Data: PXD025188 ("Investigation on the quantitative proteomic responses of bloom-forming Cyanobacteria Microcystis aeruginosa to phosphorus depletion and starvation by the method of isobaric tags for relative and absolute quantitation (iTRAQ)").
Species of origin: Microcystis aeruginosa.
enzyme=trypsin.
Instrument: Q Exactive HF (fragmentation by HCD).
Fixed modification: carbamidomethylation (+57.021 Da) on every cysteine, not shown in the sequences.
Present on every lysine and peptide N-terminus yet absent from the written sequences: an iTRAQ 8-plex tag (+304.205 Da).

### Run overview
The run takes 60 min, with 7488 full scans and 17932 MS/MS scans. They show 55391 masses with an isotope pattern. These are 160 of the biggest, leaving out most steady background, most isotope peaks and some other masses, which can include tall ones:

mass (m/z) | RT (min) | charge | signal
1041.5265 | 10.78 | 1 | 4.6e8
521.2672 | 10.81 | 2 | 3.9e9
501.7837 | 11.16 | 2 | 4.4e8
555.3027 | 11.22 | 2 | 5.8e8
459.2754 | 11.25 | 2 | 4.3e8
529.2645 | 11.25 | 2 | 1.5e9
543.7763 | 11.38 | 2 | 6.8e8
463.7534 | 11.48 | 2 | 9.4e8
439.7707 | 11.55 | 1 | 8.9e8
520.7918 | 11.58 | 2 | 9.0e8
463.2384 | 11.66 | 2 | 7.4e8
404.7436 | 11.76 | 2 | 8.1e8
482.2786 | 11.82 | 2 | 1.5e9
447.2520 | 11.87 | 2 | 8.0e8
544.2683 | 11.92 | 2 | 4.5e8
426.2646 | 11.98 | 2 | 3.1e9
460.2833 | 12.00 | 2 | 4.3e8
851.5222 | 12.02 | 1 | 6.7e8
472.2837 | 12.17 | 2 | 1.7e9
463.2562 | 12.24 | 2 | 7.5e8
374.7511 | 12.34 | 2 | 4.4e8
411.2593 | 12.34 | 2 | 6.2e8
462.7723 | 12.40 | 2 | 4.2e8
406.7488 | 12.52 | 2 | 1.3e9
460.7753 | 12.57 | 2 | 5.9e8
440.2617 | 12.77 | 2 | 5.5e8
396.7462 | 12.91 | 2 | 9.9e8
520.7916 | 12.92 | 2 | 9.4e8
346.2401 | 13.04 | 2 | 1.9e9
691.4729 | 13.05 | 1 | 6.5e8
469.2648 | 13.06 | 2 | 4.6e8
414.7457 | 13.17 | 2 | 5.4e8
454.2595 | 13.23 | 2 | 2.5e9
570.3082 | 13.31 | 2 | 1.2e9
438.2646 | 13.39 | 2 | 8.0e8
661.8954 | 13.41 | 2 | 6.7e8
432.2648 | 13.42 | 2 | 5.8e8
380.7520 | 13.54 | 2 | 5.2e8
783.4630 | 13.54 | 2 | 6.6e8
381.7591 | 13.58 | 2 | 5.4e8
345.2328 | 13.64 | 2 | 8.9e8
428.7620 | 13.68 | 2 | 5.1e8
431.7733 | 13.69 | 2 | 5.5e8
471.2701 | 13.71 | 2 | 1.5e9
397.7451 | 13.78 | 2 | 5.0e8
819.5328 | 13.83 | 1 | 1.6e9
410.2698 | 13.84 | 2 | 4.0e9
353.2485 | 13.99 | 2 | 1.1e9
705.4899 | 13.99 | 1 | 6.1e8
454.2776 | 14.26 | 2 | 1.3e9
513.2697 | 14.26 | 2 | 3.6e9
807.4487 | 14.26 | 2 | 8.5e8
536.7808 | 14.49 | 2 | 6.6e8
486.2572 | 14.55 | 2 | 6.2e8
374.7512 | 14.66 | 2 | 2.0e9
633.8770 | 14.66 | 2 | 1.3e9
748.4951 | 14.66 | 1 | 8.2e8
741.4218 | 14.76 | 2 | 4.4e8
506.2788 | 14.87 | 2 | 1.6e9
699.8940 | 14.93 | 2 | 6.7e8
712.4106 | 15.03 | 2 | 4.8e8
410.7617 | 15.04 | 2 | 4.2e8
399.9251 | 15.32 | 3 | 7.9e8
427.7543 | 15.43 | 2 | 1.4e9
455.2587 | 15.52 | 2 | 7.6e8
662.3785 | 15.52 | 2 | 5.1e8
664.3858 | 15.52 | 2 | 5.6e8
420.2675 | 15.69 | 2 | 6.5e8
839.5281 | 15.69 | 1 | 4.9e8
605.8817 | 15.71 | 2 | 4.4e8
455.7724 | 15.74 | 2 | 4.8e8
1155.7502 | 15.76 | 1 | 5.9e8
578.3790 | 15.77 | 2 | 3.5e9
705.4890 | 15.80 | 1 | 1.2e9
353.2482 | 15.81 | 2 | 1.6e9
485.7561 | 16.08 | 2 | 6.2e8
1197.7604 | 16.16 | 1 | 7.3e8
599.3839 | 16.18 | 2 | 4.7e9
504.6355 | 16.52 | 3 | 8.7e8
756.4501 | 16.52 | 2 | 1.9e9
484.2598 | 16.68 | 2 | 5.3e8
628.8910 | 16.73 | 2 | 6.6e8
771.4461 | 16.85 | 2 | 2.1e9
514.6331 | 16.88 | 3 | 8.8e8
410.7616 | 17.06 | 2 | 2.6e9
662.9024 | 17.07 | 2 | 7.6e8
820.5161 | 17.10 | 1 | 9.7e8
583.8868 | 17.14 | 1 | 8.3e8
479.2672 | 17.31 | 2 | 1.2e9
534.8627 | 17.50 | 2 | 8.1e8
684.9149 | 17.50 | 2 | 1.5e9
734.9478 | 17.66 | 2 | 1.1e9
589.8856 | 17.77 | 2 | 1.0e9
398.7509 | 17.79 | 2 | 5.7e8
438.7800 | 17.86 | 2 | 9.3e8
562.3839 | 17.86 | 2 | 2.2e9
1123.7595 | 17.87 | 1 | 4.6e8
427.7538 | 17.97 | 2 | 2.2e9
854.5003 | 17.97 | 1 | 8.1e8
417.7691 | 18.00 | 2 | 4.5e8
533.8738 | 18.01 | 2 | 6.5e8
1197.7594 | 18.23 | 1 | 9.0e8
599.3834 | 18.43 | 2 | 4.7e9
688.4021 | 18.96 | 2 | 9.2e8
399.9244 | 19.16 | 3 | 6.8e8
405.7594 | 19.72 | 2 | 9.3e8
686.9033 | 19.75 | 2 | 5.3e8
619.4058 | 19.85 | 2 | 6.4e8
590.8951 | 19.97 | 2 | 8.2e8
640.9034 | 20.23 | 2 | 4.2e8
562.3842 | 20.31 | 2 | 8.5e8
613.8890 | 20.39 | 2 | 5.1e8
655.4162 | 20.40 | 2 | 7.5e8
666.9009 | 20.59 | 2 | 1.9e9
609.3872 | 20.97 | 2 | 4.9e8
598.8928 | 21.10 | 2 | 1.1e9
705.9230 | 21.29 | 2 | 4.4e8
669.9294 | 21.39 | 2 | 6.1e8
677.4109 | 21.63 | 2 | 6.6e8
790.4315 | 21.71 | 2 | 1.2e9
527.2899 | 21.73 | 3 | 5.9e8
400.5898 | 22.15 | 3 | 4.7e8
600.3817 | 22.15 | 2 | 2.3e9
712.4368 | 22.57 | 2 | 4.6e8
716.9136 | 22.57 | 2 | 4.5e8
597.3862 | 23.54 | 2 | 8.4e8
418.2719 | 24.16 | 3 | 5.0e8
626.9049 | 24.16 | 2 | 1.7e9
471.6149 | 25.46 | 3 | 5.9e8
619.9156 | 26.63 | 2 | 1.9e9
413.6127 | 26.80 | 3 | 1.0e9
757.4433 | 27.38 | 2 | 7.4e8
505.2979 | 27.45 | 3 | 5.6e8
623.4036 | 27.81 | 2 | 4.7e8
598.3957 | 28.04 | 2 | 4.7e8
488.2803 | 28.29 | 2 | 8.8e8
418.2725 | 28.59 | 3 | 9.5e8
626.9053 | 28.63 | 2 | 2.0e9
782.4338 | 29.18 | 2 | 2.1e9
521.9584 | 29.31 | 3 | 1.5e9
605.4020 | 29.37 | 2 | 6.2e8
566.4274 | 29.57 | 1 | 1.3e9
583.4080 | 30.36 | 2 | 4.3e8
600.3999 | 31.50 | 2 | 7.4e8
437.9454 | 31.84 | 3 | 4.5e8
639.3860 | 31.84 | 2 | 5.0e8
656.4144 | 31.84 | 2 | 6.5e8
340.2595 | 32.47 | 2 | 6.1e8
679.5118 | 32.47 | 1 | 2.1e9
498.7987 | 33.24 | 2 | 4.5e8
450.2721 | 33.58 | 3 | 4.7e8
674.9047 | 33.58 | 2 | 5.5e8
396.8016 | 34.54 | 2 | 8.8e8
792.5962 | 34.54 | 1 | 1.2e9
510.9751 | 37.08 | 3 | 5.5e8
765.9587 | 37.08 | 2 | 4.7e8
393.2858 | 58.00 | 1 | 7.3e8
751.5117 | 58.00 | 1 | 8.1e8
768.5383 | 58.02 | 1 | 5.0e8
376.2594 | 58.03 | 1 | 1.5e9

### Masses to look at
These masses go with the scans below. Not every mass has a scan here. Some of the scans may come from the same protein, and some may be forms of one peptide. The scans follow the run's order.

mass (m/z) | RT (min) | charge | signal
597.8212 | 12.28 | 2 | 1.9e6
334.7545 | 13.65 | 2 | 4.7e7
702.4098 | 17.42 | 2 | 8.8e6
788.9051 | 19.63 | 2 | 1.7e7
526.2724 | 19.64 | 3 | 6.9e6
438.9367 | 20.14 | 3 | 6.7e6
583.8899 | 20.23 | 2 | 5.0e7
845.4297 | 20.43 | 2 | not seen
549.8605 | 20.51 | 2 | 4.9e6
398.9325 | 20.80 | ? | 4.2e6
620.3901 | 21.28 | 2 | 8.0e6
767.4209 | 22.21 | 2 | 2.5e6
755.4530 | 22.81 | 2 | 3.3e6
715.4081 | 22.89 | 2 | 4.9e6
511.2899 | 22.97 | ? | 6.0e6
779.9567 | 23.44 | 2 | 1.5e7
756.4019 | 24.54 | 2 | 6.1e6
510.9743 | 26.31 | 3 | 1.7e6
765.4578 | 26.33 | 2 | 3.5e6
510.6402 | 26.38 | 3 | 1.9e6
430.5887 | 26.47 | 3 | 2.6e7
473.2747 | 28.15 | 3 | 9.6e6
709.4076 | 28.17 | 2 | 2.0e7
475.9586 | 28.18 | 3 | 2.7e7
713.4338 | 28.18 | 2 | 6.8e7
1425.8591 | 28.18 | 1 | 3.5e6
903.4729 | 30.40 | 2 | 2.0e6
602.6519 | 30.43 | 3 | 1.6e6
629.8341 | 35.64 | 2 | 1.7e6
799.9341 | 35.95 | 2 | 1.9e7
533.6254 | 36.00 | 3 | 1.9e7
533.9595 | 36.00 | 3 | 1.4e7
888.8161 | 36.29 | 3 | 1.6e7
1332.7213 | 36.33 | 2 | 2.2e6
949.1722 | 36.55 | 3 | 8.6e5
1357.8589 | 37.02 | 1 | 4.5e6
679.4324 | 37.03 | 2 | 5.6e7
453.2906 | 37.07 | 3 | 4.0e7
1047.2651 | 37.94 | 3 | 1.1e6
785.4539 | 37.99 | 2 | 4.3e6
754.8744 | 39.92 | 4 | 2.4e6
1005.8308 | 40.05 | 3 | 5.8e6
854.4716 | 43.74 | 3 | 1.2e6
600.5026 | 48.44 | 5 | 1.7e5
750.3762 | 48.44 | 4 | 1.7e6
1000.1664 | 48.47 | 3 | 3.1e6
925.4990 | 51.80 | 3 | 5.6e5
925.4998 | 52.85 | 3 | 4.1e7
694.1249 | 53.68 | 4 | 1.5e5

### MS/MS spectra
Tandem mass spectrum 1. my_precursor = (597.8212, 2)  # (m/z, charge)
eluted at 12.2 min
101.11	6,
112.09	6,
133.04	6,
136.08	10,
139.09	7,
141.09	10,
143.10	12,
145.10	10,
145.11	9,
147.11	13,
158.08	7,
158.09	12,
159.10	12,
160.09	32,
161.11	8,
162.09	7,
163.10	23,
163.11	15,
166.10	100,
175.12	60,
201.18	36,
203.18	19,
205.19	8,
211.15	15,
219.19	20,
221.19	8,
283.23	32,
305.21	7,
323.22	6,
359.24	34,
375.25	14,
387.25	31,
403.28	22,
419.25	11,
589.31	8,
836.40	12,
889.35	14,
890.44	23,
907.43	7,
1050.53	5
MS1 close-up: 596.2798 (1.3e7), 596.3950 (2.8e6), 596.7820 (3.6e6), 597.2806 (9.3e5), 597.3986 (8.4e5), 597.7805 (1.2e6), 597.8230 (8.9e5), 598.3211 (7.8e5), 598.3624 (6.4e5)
Call: NQSSDALR [tentative]
Annotation: 112.09: R-NH3 immonium, 158.09: y1-NH3, 175.12: y1, 305.21: cleaved tag, 359.24: y3, 419.25: b1, 589.31: precursor-NH3^2+, 836.40: b5, 907.43: b6

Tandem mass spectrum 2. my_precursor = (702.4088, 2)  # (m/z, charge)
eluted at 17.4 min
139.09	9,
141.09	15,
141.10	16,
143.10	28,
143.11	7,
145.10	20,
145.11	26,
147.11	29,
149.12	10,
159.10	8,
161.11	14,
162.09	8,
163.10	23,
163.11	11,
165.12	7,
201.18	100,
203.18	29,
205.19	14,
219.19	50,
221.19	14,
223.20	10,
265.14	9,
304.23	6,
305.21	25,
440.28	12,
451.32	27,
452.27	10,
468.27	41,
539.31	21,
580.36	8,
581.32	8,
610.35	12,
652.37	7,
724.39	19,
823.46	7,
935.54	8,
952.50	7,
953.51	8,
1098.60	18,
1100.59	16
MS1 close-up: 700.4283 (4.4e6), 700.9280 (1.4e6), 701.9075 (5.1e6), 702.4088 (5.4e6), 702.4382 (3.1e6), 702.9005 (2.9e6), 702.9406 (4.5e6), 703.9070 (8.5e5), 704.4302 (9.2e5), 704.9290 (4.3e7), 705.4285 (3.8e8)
Call: YAANVEK picked at isotope +1 [confident]
Annotation: 305.21: cleaved tag, 440.28: a1, 451.32: y1, 468.27: b1, 539.31: b2, 580.36: y2, 610.35: b3, 724.39: b4, 823.46: b5, 935.54: y6, 952.50: b6, 953.51: b6 13C

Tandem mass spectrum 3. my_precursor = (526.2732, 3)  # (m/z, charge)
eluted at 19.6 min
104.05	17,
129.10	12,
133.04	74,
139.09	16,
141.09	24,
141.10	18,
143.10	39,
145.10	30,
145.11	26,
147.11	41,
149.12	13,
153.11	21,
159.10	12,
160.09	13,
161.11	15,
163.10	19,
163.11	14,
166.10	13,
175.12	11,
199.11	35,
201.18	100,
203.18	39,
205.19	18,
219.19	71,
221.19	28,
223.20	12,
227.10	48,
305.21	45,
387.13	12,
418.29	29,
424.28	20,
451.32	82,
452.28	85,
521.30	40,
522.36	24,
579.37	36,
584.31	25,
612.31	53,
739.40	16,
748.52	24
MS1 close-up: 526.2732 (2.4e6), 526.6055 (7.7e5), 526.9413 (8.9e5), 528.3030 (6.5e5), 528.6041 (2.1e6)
Call: FCPECGAK [fairly confident]
Annotation: 133.04: C(cam) immonium, 305.21: cleaved tag, 387.13: int(CPE), 424.28: a1, 451.32: y1, 452.28: b1, 522.36: y2, 579.37: y3, 584.31: a2, 612.31: b2, 739.40: y4

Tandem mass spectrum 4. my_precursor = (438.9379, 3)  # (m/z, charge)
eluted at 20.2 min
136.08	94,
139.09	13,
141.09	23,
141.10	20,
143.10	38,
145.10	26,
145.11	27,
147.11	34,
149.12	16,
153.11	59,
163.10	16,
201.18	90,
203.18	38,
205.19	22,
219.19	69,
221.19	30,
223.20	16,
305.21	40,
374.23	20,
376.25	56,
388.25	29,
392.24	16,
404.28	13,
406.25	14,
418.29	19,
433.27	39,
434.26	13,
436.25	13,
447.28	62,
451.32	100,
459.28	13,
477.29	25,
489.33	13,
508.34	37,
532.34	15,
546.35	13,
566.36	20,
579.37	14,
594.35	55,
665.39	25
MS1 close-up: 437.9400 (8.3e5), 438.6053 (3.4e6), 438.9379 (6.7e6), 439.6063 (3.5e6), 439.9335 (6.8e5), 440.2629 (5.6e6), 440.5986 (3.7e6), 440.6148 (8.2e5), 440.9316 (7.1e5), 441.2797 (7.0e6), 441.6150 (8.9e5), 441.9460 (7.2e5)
Call: AAFAAAGK [fairly confident]
Annotation: 305.21: cleaved tag, 376.25: b1, 447.28: b2, 451.32: y1, 508.34: y2, 566.36: a3, 579.37: y3, 594.35: b3, 665.39: b4

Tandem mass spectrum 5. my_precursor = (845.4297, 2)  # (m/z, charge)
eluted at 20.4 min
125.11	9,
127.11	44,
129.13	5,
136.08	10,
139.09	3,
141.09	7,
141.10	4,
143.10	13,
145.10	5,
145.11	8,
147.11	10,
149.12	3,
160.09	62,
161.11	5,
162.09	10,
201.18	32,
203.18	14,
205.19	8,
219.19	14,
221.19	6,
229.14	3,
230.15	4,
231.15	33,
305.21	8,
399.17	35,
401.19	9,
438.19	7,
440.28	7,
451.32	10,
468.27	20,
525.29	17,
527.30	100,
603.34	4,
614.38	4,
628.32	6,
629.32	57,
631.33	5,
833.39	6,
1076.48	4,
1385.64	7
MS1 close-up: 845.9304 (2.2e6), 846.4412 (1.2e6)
Call: YYSDENYK [leaning]
Annotation: 136.08: Y immonium, 305.21: cleaved tag, 440.28: a1, 451.32: y1, 468.27: b1, 603.34: a2, 614.38: y2, 631.33: b2, 833.39: b4, 1076.48: b6

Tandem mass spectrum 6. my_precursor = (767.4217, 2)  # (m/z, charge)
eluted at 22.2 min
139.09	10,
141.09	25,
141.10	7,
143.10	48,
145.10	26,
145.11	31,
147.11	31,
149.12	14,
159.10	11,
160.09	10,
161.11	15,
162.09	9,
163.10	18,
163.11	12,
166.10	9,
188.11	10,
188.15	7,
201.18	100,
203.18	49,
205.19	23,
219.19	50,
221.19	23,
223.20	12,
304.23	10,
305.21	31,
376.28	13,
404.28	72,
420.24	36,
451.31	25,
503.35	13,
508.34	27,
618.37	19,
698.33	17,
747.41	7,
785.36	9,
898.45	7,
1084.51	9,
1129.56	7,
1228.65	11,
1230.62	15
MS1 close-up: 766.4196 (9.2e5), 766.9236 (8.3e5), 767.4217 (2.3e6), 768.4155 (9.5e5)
Call: VVDEYDGK picked at isotope +1 [confident]
Annotation: 305.21: cleaved tag, 376.28: a1, 404.28: b1, 451.31: y1, 503.35: b2, 508.34: y2, 618.37: b3, 747.41: b4, 898.45: y5-NH3, 1129.56: y7

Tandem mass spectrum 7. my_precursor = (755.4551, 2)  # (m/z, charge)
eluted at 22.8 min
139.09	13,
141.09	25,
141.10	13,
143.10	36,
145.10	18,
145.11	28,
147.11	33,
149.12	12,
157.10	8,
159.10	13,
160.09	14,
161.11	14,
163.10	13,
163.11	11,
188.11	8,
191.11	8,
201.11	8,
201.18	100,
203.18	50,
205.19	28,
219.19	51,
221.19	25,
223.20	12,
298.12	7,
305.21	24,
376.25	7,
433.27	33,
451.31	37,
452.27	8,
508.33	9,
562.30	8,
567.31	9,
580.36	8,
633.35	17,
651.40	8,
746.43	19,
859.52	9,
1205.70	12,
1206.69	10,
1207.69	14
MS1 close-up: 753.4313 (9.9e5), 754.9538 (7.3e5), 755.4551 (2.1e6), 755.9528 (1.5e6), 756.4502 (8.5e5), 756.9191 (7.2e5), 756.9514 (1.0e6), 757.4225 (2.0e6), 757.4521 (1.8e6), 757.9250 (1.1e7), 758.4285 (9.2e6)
Call: QLAELAEK [fairly confident]
Annotation: 433.27: b1, 451.31: y1, 580.36: y2, 651.40: y3, 746.43: b4, 859.52: b5

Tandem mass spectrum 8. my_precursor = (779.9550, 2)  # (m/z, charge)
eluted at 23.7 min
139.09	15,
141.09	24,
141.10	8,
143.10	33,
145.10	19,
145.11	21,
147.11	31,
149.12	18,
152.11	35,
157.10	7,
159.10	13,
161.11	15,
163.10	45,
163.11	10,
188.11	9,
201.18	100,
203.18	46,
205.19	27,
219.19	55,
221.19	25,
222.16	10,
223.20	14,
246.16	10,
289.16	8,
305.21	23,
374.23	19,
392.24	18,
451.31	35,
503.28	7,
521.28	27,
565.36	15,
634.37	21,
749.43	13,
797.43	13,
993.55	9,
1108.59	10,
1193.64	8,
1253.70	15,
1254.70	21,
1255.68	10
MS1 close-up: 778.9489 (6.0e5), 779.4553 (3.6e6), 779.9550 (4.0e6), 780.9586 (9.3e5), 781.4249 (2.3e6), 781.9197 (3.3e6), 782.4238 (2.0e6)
Call: unknown

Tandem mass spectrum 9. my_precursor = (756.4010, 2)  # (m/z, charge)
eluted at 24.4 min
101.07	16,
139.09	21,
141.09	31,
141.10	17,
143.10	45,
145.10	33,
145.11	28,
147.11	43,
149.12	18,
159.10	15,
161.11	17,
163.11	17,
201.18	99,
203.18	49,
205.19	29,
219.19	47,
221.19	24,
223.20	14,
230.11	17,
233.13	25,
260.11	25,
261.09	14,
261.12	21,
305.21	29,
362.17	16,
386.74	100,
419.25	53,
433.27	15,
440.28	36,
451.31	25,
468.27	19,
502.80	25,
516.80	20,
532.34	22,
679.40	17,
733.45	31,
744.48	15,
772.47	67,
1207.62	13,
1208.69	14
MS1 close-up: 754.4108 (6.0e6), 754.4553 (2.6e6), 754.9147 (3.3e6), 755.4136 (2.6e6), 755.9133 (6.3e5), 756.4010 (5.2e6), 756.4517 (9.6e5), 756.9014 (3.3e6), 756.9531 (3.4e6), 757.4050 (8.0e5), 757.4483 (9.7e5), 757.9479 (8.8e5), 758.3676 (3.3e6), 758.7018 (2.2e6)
Call: none found

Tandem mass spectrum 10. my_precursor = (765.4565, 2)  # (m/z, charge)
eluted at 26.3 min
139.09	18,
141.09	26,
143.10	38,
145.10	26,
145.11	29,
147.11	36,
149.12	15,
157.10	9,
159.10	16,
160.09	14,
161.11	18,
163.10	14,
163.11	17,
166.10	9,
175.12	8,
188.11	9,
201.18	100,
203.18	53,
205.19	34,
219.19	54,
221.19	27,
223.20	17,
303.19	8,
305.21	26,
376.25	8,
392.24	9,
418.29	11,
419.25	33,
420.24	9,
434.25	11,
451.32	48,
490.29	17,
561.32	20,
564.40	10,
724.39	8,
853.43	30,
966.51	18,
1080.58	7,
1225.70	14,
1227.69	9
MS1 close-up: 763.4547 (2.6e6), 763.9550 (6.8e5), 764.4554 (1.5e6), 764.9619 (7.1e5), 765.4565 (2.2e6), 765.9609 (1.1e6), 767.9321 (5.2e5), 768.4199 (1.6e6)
Call: NAAYEIIK [confident]
Annotation: 305.21: cleaved tag, 419.25: b1, 451.32: y1, 490.29: b2, 561.32: b3, 564.40: y2, 724.39: b4, 853.43: b5, 966.51: b6

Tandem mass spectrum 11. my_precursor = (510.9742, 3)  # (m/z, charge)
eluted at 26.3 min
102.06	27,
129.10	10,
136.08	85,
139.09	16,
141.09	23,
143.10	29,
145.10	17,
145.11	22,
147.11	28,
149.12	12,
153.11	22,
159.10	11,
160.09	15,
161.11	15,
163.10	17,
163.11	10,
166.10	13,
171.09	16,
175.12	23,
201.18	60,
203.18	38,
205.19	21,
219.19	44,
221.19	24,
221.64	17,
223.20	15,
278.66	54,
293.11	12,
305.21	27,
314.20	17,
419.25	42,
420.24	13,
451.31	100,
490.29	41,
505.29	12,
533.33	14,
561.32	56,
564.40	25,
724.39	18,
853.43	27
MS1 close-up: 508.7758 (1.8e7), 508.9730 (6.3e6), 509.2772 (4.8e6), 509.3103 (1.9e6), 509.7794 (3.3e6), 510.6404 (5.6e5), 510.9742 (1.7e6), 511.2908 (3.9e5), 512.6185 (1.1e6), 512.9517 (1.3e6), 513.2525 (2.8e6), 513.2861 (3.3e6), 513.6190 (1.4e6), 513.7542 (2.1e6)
Call: NAAYEIIK picked at isotope +1 [confident]
Annotation: 102.06: E immonium, 136.08: Y immonium, 305.21: cleaved tag, 419.25: b1, 451.31: y1, 490.29: b2, 533.33: a3, 561.32: b3, 564.40: y2, 724.39: b4, 853.43: b5

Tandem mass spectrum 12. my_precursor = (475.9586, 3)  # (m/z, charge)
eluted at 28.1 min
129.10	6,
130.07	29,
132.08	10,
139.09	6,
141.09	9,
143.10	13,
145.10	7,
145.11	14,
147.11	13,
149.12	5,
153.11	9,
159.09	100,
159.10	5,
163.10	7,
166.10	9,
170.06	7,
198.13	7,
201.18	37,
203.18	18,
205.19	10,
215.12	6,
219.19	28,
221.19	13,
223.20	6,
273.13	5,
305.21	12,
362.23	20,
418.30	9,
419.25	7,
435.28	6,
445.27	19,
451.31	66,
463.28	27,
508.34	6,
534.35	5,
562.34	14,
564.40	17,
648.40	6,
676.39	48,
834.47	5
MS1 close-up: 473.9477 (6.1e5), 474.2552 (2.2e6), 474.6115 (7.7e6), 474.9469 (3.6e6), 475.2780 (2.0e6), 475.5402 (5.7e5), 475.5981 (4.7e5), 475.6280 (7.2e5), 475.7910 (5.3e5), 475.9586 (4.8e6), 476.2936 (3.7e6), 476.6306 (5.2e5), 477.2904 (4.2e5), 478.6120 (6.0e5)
Call: GTVNWLK [fairly confident]
Annotation: 159.09: W immonium, 305.21: cleaved tag, 362.23: b1, 435.28: a2, 445.27: b2-H2O, 451.31: y1, 463.28: b2, 534.35: a3, 562.34: b3, 564.40: y2, 648.40: a4, 676.39: b4

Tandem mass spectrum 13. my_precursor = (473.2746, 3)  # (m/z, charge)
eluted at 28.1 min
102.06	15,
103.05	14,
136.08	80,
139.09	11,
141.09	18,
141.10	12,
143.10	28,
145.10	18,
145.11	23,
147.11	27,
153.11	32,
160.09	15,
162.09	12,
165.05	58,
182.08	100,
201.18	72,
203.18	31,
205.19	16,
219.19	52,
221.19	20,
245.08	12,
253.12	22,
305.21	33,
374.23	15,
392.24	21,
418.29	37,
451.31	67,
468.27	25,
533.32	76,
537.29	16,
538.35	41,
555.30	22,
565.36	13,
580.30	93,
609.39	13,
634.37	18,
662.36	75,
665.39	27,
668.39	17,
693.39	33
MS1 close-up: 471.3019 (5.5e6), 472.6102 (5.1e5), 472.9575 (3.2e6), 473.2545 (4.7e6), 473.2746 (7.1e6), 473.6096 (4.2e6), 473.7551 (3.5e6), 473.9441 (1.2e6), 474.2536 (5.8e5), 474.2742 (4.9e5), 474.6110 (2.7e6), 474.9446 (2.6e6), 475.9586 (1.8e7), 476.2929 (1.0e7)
Call: LDEFASK [confident]
Annotation: 102.06: E immonium, 305.21: cleaved tag, 418.29: b1, 451.31: y1, 533.32: b2, 538.35: y2, 609.39: y3, 634.37: a3, 662.36: b3

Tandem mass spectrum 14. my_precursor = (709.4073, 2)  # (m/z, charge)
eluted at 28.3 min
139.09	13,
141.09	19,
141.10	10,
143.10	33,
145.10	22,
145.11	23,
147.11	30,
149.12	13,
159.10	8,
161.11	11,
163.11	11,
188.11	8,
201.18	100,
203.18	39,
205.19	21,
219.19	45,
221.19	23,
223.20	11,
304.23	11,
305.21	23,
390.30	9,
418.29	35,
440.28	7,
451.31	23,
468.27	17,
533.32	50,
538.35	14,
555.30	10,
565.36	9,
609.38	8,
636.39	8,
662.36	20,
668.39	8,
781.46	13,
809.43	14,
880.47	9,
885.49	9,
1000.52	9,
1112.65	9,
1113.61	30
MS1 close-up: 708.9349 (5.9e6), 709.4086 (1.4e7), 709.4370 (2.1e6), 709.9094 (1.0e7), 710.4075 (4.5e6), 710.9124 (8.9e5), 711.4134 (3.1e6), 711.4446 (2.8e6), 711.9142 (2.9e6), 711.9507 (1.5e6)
The same neutral mass as scan 13, at another charge and at about the same time. The peaks in common include that scan's b1, b2, b3, y1, y2 and y3.
Call: LDEFASK [confident]
Annotation: 305.21: cleaved tag, 390.30: a1, 418.29: b1, 451.31: y1, 533.32: b2, 538.35: y2, 609.38: y3, 662.36: b3, 809.43: b4, 880.47: b5, 885.49: y5, 1000.52: y6

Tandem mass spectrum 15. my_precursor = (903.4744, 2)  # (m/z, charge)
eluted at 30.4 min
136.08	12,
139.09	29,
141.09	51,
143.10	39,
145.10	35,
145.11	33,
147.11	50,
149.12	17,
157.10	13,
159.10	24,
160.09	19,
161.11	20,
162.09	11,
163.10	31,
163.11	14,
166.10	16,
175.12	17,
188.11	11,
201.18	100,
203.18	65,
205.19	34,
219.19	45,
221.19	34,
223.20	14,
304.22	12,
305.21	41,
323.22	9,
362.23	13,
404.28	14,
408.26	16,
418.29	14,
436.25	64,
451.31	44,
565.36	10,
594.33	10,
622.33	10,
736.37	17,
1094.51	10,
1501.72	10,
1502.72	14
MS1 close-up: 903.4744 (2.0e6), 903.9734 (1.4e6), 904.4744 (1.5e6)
Call: MWNTQEFNK [fairly confident]
Annotation: 305.21: cleaved tag, 408.26: a1, 436.25: b1, 451.31: y1, 565.36: y2, 594.33: a2, 622.33: b2, 736.37: b3, 1094.51: b6

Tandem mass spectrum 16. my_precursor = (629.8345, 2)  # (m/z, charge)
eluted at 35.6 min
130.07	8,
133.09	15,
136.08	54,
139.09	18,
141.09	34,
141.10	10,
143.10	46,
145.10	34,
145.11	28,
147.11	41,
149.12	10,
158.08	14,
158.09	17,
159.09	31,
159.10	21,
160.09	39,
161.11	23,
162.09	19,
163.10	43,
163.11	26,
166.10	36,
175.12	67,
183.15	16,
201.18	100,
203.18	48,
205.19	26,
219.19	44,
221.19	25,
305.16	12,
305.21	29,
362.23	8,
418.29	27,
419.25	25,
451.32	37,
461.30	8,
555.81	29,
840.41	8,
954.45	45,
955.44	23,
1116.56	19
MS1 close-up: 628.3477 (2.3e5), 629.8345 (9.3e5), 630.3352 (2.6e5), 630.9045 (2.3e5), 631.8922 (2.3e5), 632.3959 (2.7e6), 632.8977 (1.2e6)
Call: NFQGWFR [doubtful]
Annotation: 158.09: y1-NH3, 159.09: W immonium, 175.12: y1, 305.16: y2-NH3, 419.25: b1, 840.41: y6

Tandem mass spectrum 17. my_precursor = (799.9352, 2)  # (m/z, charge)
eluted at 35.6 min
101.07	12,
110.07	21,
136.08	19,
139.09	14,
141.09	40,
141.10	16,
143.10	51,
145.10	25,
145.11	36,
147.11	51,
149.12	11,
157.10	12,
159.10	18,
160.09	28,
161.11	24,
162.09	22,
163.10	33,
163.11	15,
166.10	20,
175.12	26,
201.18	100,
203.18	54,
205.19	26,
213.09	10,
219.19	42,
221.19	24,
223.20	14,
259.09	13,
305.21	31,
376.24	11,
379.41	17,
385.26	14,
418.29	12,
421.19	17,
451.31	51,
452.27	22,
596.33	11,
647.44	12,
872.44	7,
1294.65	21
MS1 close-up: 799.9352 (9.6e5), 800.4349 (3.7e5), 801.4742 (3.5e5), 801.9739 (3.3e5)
Call: FGSFEEFK [fairly confident]
Annotation: 451.31: y1, 596.33: b3, 872.44: b5

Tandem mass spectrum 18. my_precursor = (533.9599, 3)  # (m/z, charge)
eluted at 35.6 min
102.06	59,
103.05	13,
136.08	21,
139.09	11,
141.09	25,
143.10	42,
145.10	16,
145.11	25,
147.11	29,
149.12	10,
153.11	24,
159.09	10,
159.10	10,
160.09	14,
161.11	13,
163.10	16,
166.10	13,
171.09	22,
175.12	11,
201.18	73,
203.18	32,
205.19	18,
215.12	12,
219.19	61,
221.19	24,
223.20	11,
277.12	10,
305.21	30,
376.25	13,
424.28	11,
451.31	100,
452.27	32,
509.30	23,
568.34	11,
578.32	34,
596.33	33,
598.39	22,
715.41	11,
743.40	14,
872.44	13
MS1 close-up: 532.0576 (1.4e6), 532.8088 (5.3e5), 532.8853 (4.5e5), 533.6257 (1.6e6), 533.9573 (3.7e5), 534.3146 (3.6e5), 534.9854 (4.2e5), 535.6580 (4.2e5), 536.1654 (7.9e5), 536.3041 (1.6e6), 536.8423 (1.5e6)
Call: FGSFEEFK picked at isotope +1 [confident]
Annotation: 102.06: E immonium, 305.21: cleaved tag, 424.28: a1, 451.31: y1, 509.30: b2, 568.34: a3, 578.32: b3-H2O, 596.33: b3, 598.39: y2, 715.41: a4, 743.40: b4, 872.44: b5

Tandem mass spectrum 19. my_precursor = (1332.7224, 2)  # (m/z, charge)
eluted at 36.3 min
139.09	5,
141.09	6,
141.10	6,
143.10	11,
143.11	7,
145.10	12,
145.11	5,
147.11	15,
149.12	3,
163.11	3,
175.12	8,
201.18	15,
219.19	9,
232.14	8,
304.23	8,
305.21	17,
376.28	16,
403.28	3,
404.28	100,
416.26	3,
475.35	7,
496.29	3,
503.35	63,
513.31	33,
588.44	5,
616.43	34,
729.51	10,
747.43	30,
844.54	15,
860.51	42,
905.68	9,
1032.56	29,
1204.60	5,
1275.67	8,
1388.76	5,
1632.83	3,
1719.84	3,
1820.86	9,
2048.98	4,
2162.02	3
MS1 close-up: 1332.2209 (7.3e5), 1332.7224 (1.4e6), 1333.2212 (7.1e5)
Call: VVIIDTSN(+0.98)EIAGDGDIPHPAIGR [leaning]; VVIIDTSNEIAGDGDIPHPAIGR picked at isotope +1 [doubtful]
Annotation, taking the likeliest candidate: 175.12: y1, 232.14: y2, 305.21: cleaved tag, 376.28: a1, 404.28: b1, 416.26: y4, 475.35: a2, 496.29: y5-NH3, 503.35: b2, 513.31: y5, 588.44: a3, 616.43: b3, 729.51: b4, 747.43: y7, 844.54: b5, 860.51: y8, 1032.56: y10, 1204.60: y12, 1719.84: y17, 1820.86: y18, 2048.98: y20

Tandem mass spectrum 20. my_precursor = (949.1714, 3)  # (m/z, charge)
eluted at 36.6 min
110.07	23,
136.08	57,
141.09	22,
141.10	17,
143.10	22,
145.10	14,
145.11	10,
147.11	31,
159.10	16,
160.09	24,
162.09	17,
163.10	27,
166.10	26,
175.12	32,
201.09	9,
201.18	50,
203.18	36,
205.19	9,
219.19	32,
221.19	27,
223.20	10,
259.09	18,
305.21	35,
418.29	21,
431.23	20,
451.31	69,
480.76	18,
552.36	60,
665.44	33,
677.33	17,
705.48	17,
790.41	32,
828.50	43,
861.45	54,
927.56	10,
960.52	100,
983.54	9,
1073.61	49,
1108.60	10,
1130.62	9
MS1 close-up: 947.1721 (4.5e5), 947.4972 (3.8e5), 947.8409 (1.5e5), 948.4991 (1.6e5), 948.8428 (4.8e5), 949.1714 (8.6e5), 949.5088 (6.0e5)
Call: EENLAVIGGGDSAAEEAVYLTK picked at isotope +1 [fairly confident]
Annotation: 136.08: Y immonium, 259.09: int(EE), 305.21: cleaved tag, 451.31: y1, 552.36: y2, 665.44: y3, 677.33: b3, 790.41: b4, 828.50: y4, 861.45: b5, 927.56: y5, 960.52: b6, 1073.61: b7, 1130.62: b8

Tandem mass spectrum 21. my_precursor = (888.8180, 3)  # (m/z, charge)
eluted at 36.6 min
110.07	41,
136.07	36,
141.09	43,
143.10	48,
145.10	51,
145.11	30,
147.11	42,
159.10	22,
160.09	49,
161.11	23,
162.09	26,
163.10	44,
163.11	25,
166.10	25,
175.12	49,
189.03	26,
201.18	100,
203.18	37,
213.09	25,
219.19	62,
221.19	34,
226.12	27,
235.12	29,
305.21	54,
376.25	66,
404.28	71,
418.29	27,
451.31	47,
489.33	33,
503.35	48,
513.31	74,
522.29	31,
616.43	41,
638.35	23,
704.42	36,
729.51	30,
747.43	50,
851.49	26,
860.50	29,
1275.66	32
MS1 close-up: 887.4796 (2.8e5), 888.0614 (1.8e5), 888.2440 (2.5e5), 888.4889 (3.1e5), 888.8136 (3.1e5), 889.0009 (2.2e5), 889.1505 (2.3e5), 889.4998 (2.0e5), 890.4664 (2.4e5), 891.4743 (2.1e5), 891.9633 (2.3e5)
Call: VVIIDTSNEIAGDGDIPHPAIGR picked at isotope +1 [fairly confident]
Annotation: 110.07: H immonium, 175.12: y1, 404.28: b1, 503.35: b2, 513.31: y5, 616.43: b3, 729.51: b4, 747.43: y7, 860.50: y8

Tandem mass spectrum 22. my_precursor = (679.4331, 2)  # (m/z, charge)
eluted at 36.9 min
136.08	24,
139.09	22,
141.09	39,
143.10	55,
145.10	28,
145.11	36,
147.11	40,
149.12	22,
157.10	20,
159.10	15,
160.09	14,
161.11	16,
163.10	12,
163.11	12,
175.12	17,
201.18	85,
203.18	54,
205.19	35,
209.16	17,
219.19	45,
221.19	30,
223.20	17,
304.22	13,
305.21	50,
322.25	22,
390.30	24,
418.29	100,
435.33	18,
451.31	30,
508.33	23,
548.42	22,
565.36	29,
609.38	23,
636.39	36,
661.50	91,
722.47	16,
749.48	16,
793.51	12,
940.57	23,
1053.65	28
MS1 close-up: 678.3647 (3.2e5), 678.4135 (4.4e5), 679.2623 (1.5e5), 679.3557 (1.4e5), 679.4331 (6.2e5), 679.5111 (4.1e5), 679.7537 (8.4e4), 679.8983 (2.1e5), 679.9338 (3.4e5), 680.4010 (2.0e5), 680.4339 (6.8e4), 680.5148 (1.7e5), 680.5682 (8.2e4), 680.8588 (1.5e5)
Call: IFALTGK [confident]
Annotation: 305.21: cleaved tag, 390.30: a1, 418.29: b1, 451.31: y1, 508.33: y2, 565.36: b2, 609.38: y3, 636.39: b3, 722.47: y4, 749.48: b4, 793.51: y5, 940.57: y6

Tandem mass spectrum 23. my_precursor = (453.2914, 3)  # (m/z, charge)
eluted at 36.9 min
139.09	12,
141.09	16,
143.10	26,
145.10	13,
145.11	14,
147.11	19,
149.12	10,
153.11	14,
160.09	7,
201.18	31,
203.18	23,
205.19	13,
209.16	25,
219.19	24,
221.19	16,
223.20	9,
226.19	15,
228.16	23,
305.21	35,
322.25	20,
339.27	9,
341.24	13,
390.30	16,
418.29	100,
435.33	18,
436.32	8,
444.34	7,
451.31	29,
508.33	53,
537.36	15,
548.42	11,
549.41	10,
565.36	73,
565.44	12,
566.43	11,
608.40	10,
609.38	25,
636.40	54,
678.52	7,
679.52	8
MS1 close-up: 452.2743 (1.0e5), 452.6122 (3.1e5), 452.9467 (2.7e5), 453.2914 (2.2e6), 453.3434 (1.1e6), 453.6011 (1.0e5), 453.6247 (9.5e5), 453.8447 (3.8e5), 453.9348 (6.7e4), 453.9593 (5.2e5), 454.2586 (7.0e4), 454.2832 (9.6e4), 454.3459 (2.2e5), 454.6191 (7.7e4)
The same neutral mass as scan 22, in a different charge state and at about the same time. The peaks in common include that scan's b1, b2, b3, y1, y2 and y3.
Call: IFALTGK [confident]
Annotation: 305.21: cleaved tag, 390.30: a1, 418.29: b1, 451.31: y1, 508.33: y2, 537.36: a2, 565.36: b2, 608.40: a3, 609.38: y3, 636.40: b3

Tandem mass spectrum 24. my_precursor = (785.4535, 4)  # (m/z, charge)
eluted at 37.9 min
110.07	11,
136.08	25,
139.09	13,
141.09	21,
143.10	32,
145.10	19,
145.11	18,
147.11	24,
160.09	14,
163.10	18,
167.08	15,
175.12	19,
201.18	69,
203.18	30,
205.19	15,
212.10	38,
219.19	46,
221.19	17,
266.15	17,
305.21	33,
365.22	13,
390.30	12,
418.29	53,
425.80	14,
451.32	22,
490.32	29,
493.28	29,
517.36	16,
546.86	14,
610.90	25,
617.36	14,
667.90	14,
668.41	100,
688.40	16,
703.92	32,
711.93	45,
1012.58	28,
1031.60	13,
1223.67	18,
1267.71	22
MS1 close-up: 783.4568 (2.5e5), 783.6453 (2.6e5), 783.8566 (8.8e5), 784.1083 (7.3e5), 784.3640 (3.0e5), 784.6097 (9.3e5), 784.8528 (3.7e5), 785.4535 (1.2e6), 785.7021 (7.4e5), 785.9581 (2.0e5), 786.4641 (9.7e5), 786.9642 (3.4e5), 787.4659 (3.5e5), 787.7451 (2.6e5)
Call: LVMDNLKPPAVQPNPNLALLSER picked at isotope +1 [fairly confident]
Annotation: 175.12: y1, 266.15: int(PPA), 365.22: int(PPAV), 390.30: a1, 418.29: b1, 493.28: int(PPAVQ), 517.36: b2, 617.36: y5, 688.40: y6, 711.93: b7^2+, 1012.58: y9, 1223.67: y11

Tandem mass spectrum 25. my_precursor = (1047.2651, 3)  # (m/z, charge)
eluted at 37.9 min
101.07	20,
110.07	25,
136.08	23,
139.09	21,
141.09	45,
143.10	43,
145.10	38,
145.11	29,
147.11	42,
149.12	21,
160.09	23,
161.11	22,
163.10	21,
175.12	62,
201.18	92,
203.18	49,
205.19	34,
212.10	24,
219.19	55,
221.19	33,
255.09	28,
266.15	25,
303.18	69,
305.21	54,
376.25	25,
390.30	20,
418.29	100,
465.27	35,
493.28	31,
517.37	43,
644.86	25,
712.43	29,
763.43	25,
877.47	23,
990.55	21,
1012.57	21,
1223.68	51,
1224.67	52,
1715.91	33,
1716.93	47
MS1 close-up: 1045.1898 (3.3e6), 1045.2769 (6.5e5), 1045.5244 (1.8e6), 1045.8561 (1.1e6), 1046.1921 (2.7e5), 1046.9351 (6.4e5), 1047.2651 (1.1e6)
Call: LVMDNLKPPAVQ(+0.98)PNPNLALLSER picked at isotope +1 [tentative]; LVMDNLKPPAVQPNPNLALLSER picked at isotope +2 [doubtful]
Annotation, taking the likeliest candidate: 175.12: y1, 266.15: int(PPA), 305.21: cleaved tag, 390.30: a1, 418.29: b1, 517.37: b2, 763.43: b4, 877.47: b5, 990.55: b6, 1012.57: y9, 1223.68: y11, 1224.67: y11 13C, 1716.93: y16

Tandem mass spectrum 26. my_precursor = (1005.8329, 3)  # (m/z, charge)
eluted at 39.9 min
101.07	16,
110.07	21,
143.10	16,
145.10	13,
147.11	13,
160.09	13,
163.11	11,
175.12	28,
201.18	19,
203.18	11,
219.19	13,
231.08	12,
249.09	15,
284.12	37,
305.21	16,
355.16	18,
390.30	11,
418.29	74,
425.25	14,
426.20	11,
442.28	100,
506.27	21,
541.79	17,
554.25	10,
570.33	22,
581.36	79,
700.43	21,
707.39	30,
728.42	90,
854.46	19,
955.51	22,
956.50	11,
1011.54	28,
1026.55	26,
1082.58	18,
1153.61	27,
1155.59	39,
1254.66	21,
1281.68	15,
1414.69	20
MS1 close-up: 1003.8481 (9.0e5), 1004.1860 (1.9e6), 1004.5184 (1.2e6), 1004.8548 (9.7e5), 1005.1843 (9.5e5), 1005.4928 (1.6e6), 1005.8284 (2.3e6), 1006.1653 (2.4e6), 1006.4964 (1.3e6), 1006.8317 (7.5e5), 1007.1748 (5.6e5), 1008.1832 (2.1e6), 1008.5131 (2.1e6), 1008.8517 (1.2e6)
Call: LYFPADAAQM(+15.99)TACVEATFHQPGLR picked at isotope +1 [confident]
Annotation: 101.07: Q immonium, 110.07: H immonium, 175.12: y1, 231.08: int(M(+15.99)T-H2O), 249.09: int(M(+15.99)T), 284.12: int(PAD), 355.16: int(PADA), 390.30: a1, 418.29: b1, 425.25: y4-NH3, 426.20: int(PADAA), 442.28: y4, 570.33: y5, 581.36: b2, 700.43: a3, 707.39: y6, 728.42: b3, 854.46: y7, 955.51: y8, 1011.54: b6, 1026.55: y9, 1082.58: b7, 1153.61: b8, 1155.59: y10, 1254.66: y11, 1281.68: b9, 1414.69: y12

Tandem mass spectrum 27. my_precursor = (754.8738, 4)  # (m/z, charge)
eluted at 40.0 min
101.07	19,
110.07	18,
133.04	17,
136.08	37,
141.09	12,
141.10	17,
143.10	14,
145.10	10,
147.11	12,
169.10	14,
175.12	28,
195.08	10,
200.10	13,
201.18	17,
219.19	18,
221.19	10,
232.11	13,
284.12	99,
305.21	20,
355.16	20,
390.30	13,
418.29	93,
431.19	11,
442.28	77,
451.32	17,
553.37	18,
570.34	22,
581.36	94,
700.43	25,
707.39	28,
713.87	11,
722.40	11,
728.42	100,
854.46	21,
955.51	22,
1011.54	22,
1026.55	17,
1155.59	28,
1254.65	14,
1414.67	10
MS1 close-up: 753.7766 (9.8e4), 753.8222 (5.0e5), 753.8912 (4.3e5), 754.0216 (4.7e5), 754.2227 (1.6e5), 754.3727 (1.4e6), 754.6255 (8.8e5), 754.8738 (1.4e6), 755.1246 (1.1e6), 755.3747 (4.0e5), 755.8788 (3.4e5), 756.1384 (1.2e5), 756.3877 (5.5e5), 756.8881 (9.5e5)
Call: LYFPADAAQM(+15.99)TACVEATFHQPGLR picked at isotope +2 [fairly confident]
Annotation: 101.07: Q immonium, 110.07: H immonium, 133.04: C(cam) immonium, 136.08: Y immonium, 141.10: int(PA-CO), 169.10: int(PA), 175.12: y1, 200.10: int(AQ), 284.12: int(PAD), 355.16: int(PADA), 390.30: a1, 418.29: b1, 431.19: int(FPAD), 442.28: y4, 553.37: a2, 570.34: y5, 581.36: b2, 700.43: a3, 707.39: y6, 728.42: b3, 854.46: y7, 955.51: y8, 1011.54: b6, 1026.55: y9, 1155.59: y10, 1254.65: y11, 1414.67: y12

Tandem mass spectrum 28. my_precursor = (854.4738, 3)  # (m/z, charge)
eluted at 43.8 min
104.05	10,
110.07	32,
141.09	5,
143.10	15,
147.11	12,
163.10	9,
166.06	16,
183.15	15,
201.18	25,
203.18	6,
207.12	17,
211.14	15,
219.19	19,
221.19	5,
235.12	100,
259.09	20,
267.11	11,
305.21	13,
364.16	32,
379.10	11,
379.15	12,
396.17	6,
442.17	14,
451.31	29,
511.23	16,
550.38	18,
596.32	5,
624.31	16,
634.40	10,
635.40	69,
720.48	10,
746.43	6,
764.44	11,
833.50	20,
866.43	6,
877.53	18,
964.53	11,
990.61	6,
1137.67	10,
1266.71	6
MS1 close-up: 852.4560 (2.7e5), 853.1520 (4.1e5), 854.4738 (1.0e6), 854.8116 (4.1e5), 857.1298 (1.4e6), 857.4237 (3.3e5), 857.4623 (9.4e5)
Call: STLLNMVSGFSSPTDGIVK [tentative]
Annotation: 104.05: M immonium, 451.31: y1, 550.38: y2, 833.50: b5, 964.53: b6

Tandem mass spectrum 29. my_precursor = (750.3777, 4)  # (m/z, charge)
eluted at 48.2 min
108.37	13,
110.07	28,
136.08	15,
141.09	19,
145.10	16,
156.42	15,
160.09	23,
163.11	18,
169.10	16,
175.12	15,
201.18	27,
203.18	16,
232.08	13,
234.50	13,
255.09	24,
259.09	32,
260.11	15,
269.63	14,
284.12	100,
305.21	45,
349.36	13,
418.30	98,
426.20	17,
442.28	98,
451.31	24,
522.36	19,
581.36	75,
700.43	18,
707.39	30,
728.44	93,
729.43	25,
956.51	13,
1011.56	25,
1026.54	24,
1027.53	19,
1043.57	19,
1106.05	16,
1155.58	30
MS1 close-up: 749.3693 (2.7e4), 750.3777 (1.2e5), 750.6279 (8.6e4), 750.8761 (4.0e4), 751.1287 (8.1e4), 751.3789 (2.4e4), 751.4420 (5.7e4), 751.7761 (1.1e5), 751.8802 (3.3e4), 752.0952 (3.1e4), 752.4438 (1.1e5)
Call: LYFPADAAQMTACVEATFHQPGLR [fairly confident]
Annotation: 110.07: H immonium, 136.08: Y immonium, 169.10: int(PA), 175.12: y1, 232.08: int(AC), 260.11: int(QM), 284.12: int(PAD), 418.30: b1, 426.20: int(PADAA), 442.28: y4, 581.36: b2, 700.43: a3, 707.39: y6, 728.44: b3, 1011.56: b6, 1026.54: y9, 1155.58: y10

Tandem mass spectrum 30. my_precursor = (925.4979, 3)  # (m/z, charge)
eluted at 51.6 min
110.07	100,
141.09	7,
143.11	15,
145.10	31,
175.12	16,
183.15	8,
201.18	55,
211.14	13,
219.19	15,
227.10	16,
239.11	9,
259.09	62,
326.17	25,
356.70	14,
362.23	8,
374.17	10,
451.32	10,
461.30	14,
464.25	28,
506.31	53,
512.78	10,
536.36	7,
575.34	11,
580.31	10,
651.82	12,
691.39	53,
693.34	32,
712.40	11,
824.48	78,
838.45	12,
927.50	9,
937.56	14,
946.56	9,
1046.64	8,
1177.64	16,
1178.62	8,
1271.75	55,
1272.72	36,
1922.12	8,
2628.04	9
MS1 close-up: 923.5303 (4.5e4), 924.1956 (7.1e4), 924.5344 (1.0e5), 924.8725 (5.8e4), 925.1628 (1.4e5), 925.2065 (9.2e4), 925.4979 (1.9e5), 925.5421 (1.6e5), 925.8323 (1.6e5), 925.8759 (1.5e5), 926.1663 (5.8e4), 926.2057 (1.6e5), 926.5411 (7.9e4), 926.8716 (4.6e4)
Call: GVGGHTGGPYDTVPEVVILDALFR picked at isotope +1 [fairly confident]
Annotation: 110.07: H immonium, 175.12: y1, 227.10: int(PE), 239.11: int(HT), 326.17: int(VPE), 356.70: b5^2+, 362.23: b1, 461.30: b2, 464.25: b8^2+, 506.31: y4, 512.78: b9^2+, 575.34: b4, 651.82: b11^2+, 693.34: b12-H2O^2+, 712.40: b5, 927.50: b8, 946.56: y8, 1271.75: y11

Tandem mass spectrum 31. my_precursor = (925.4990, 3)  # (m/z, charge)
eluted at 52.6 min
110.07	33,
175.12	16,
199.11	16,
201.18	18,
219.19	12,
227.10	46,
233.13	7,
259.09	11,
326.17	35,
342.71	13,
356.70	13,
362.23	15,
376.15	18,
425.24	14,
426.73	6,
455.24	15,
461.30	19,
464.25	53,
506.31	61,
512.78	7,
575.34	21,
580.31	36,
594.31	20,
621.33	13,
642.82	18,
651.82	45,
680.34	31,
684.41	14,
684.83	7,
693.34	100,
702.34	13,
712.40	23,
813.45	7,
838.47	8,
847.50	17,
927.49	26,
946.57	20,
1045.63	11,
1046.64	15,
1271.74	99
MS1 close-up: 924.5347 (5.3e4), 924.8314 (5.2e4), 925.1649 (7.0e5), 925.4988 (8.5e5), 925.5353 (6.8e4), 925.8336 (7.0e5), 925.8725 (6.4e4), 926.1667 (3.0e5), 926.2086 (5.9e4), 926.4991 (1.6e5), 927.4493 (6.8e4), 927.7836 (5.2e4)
Call: GVGGHTGGPYDTVPEVVILDALFR picked at isotope +1 [confident]
Annotation: 110.07: H immonium, 175.12: y1, 199.11: int(PE-CO), 227.10: int(PE), 326.17: int(VPE), 356.70: b5^2+, 362.23: b1, 376.15: int(PYD), 425.24: int(VPEV), 426.73: b7-H2O^2+, 455.24: b8-H2O^2+, 461.30: b2, 464.25: b8^2+, 506.31: y4, 512.78: b9^2+, 575.34: b4, 594.31: b10^2+, 621.33: y5, 642.82: b11-H2O^2+, 651.82: b11^2+, 684.41: a5, 693.34: b12-H2O^2+, 702.34: b12^2+, 712.40: b5, 813.45: b6, 847.50: y7, 927.49: b8, 946.57: y8, 1045.63: y9, 1271.74: y11

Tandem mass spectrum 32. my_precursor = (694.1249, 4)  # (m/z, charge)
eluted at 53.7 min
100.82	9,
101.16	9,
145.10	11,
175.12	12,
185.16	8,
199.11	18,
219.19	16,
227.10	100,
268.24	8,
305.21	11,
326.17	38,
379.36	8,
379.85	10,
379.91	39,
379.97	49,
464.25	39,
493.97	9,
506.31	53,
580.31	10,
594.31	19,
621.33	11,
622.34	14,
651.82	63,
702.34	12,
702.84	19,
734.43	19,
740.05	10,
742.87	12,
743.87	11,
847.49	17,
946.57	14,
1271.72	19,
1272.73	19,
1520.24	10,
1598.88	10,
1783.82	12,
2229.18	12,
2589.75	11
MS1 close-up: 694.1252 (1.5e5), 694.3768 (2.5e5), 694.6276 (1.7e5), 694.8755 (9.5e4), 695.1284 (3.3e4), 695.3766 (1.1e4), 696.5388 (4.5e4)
Call: GVGGHTGGPYDTVPEVVILDALFR [fairly confident]
Annotation: 175.12: y1, 326.17: int(VPE), 464.25: b8^2+, 506.31: y4, 594.31: b10^2+, 621.33: y5, 651.82: b11^2+, 702.34: b12^2+, 702.84: b12^2+ 13C, 734.43: y6, 742.87: b13-H2O^2+, 847.49: y7, 946.57: y8, 1271.72: y11, 1272.73: y11 13C

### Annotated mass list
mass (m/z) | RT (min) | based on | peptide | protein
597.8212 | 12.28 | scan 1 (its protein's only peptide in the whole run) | NQSSDALR (uncertain) | ctr1, if the peptide is right (rests on one peptide)
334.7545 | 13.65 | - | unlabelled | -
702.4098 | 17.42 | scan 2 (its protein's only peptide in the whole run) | YAANVEK picked at isotope +1 | proS (rests on one peptide)
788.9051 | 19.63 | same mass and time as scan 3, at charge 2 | FCPECGAK | ilvG
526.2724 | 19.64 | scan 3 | FCPECGAK | ilvG
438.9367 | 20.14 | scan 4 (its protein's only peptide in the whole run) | AAFAAAGK | glcD (rests on one peptide)
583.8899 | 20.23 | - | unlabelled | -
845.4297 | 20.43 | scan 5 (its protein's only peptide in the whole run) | YYSDENYK (uncertain) | Uncharacterized protein (B0JNR1), if the peptide is right (rests on one peptide)
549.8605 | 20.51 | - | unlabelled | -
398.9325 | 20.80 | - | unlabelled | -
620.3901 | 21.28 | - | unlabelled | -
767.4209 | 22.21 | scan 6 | VVDEYDGK picked at isotope +1 | Thioredoxin reductase (B0JY64)
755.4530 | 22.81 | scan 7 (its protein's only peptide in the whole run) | QLAELAEK | Glucokinase (B0JWI7) (rests on one peptide)
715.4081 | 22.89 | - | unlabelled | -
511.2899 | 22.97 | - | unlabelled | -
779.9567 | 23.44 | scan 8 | unlabelled | -
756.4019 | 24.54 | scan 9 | unlabelled | -
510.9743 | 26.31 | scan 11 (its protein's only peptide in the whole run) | NAAYEIIK picked at isotope +1 | ldh (rests on one peptide)
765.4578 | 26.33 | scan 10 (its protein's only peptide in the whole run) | NAAYEIIK | ldh (rests on one peptide)
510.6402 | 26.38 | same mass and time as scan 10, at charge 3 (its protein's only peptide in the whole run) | NAAYEIIK | ldh (rests on one peptide)
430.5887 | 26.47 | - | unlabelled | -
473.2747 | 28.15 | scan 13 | LDEFASK | ilvG
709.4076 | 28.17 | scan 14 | LDEFASK | ilvG
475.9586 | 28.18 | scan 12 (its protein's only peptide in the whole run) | GTVNWLK | Six-hairpin glycosidase-like (B0JG99) (rests on one peptide)
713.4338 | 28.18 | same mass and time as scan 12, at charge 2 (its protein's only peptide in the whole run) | GTVNWLK | Six-hairpin glycosidase-like (B0JG99) (rests on one peptide)
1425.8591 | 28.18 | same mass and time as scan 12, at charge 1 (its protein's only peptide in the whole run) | GTVNWLK | Six-hairpin glycosidase-like (B0JG99) (rests on one peptide)
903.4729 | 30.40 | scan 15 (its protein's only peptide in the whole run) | MWNTQEFNK | Transcriptional regulator (B0JXT4) (rests on one peptide)
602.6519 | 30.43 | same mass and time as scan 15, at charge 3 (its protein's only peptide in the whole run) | MWNTQEFNK | Transcriptional regulator (B0JXT4) (rests on one peptide)
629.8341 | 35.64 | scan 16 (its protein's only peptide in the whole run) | NFQGWFR (only a guess) | Abortive infection protein (B0JGD0), if the peptide is right (rests on one peptide)
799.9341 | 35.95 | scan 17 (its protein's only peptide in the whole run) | FGSFEEFK | sodB (rests on one peptide)
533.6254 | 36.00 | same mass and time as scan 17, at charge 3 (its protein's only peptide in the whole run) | FGSFEEFK | sodB (rests on one peptide)
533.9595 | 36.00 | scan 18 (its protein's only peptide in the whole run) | FGSFEEFK picked at isotope +1 | sodB (rests on one peptide)
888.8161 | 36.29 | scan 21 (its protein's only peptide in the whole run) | VVIIDTSNEIAGDGDIPHPAIGR picked at isotope +1 | ycf45 (rests on one peptide)
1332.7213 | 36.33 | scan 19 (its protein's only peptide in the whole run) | VVIIDTSN(+0.98)EIAGDGDIPHPAIGR (uncertain) | ycf45 (rests on one peptide)
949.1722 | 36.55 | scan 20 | EENLAVIGGGDSAAEEAVYLTK picked at isotope +1 | Thioredoxin reductase (B0JY64)
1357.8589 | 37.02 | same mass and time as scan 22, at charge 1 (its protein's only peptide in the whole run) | IFALTGK | hoxF (rests on one peptide)
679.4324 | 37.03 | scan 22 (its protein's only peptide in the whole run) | IFALTGK | hoxF (rests on one peptide)
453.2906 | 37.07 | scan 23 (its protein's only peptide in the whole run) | IFALTGK | hoxF (rests on one peptide)
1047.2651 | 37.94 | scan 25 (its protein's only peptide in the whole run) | LVMDNLKPPAVQ(+0.98)PNPNLALLSER picked at isotope +1 (uncertain) | Two-component response regulator (B0JXH0) (rests on one peptide)
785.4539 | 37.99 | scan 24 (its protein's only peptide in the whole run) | LVMDNLKPPAVQPNPNLALLSER picked at isotope +1 | Two-component response regulator (B0JXH0) (rests on one peptide)
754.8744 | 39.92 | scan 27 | LYFPADAAQM(+15.99)TACVEATFHQPGLR picked at isotope +2 | Transketolase (B0JKF0)
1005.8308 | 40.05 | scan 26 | LYFPADAAQM(+15.99)TACVEATFHQPGLR picked at isotope +1 | Transketolase (B0JKF0)
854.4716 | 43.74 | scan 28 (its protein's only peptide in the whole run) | STLLNMVSGFSSPTDGIVK (uncertain) | Bicarbonate transport system ATP-binding protein (B0JXJ7), if the peptide is right (rests on one peptide)
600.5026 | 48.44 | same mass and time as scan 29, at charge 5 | LYFPADAAQMTACVEATFHQPGLR | Transketolase (B0JKF0)
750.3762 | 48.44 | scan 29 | LYFPADAAQMTACVEATFHQPGLR | Transketolase (B0JKF0)
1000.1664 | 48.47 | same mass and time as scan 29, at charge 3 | LYFPADAAQMTACVEATFHQPGLR | Transketolase (B0JKF0)
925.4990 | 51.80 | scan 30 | GVGGHTGGPYDTVPEVVILDALFR picked at isotope +1 | Transketolase (B0JKF0)
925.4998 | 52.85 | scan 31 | GVGGHTGGPYDTVPEVVILDALFR picked at isotope +1 | Transketolase (B0JKF0)
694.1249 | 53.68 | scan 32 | GVGGHTGGPYDTVPEVVILDALFR | Transketolase (B0JKF0)

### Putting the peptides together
- Scans 3, 13 and 14: 2 peptides of Acetolactate synthase (ilvG, B0JX05). These scans cover residues 309-315 and 609-616 of its 617 residues.
- Scans 6 and 20: 2 peptides of Thioredoxin reductase (MAE_52800, B0JY64). These scans cover residues 149-170 and 390-397 of its 452 residues.
- Scans 26, 27, 29, 30, 31 and 32: 2 peptides of Transketolase (MAE_61820, B0JKF0). These scans cover residues 53-76 and 453-476 of its 633 residues.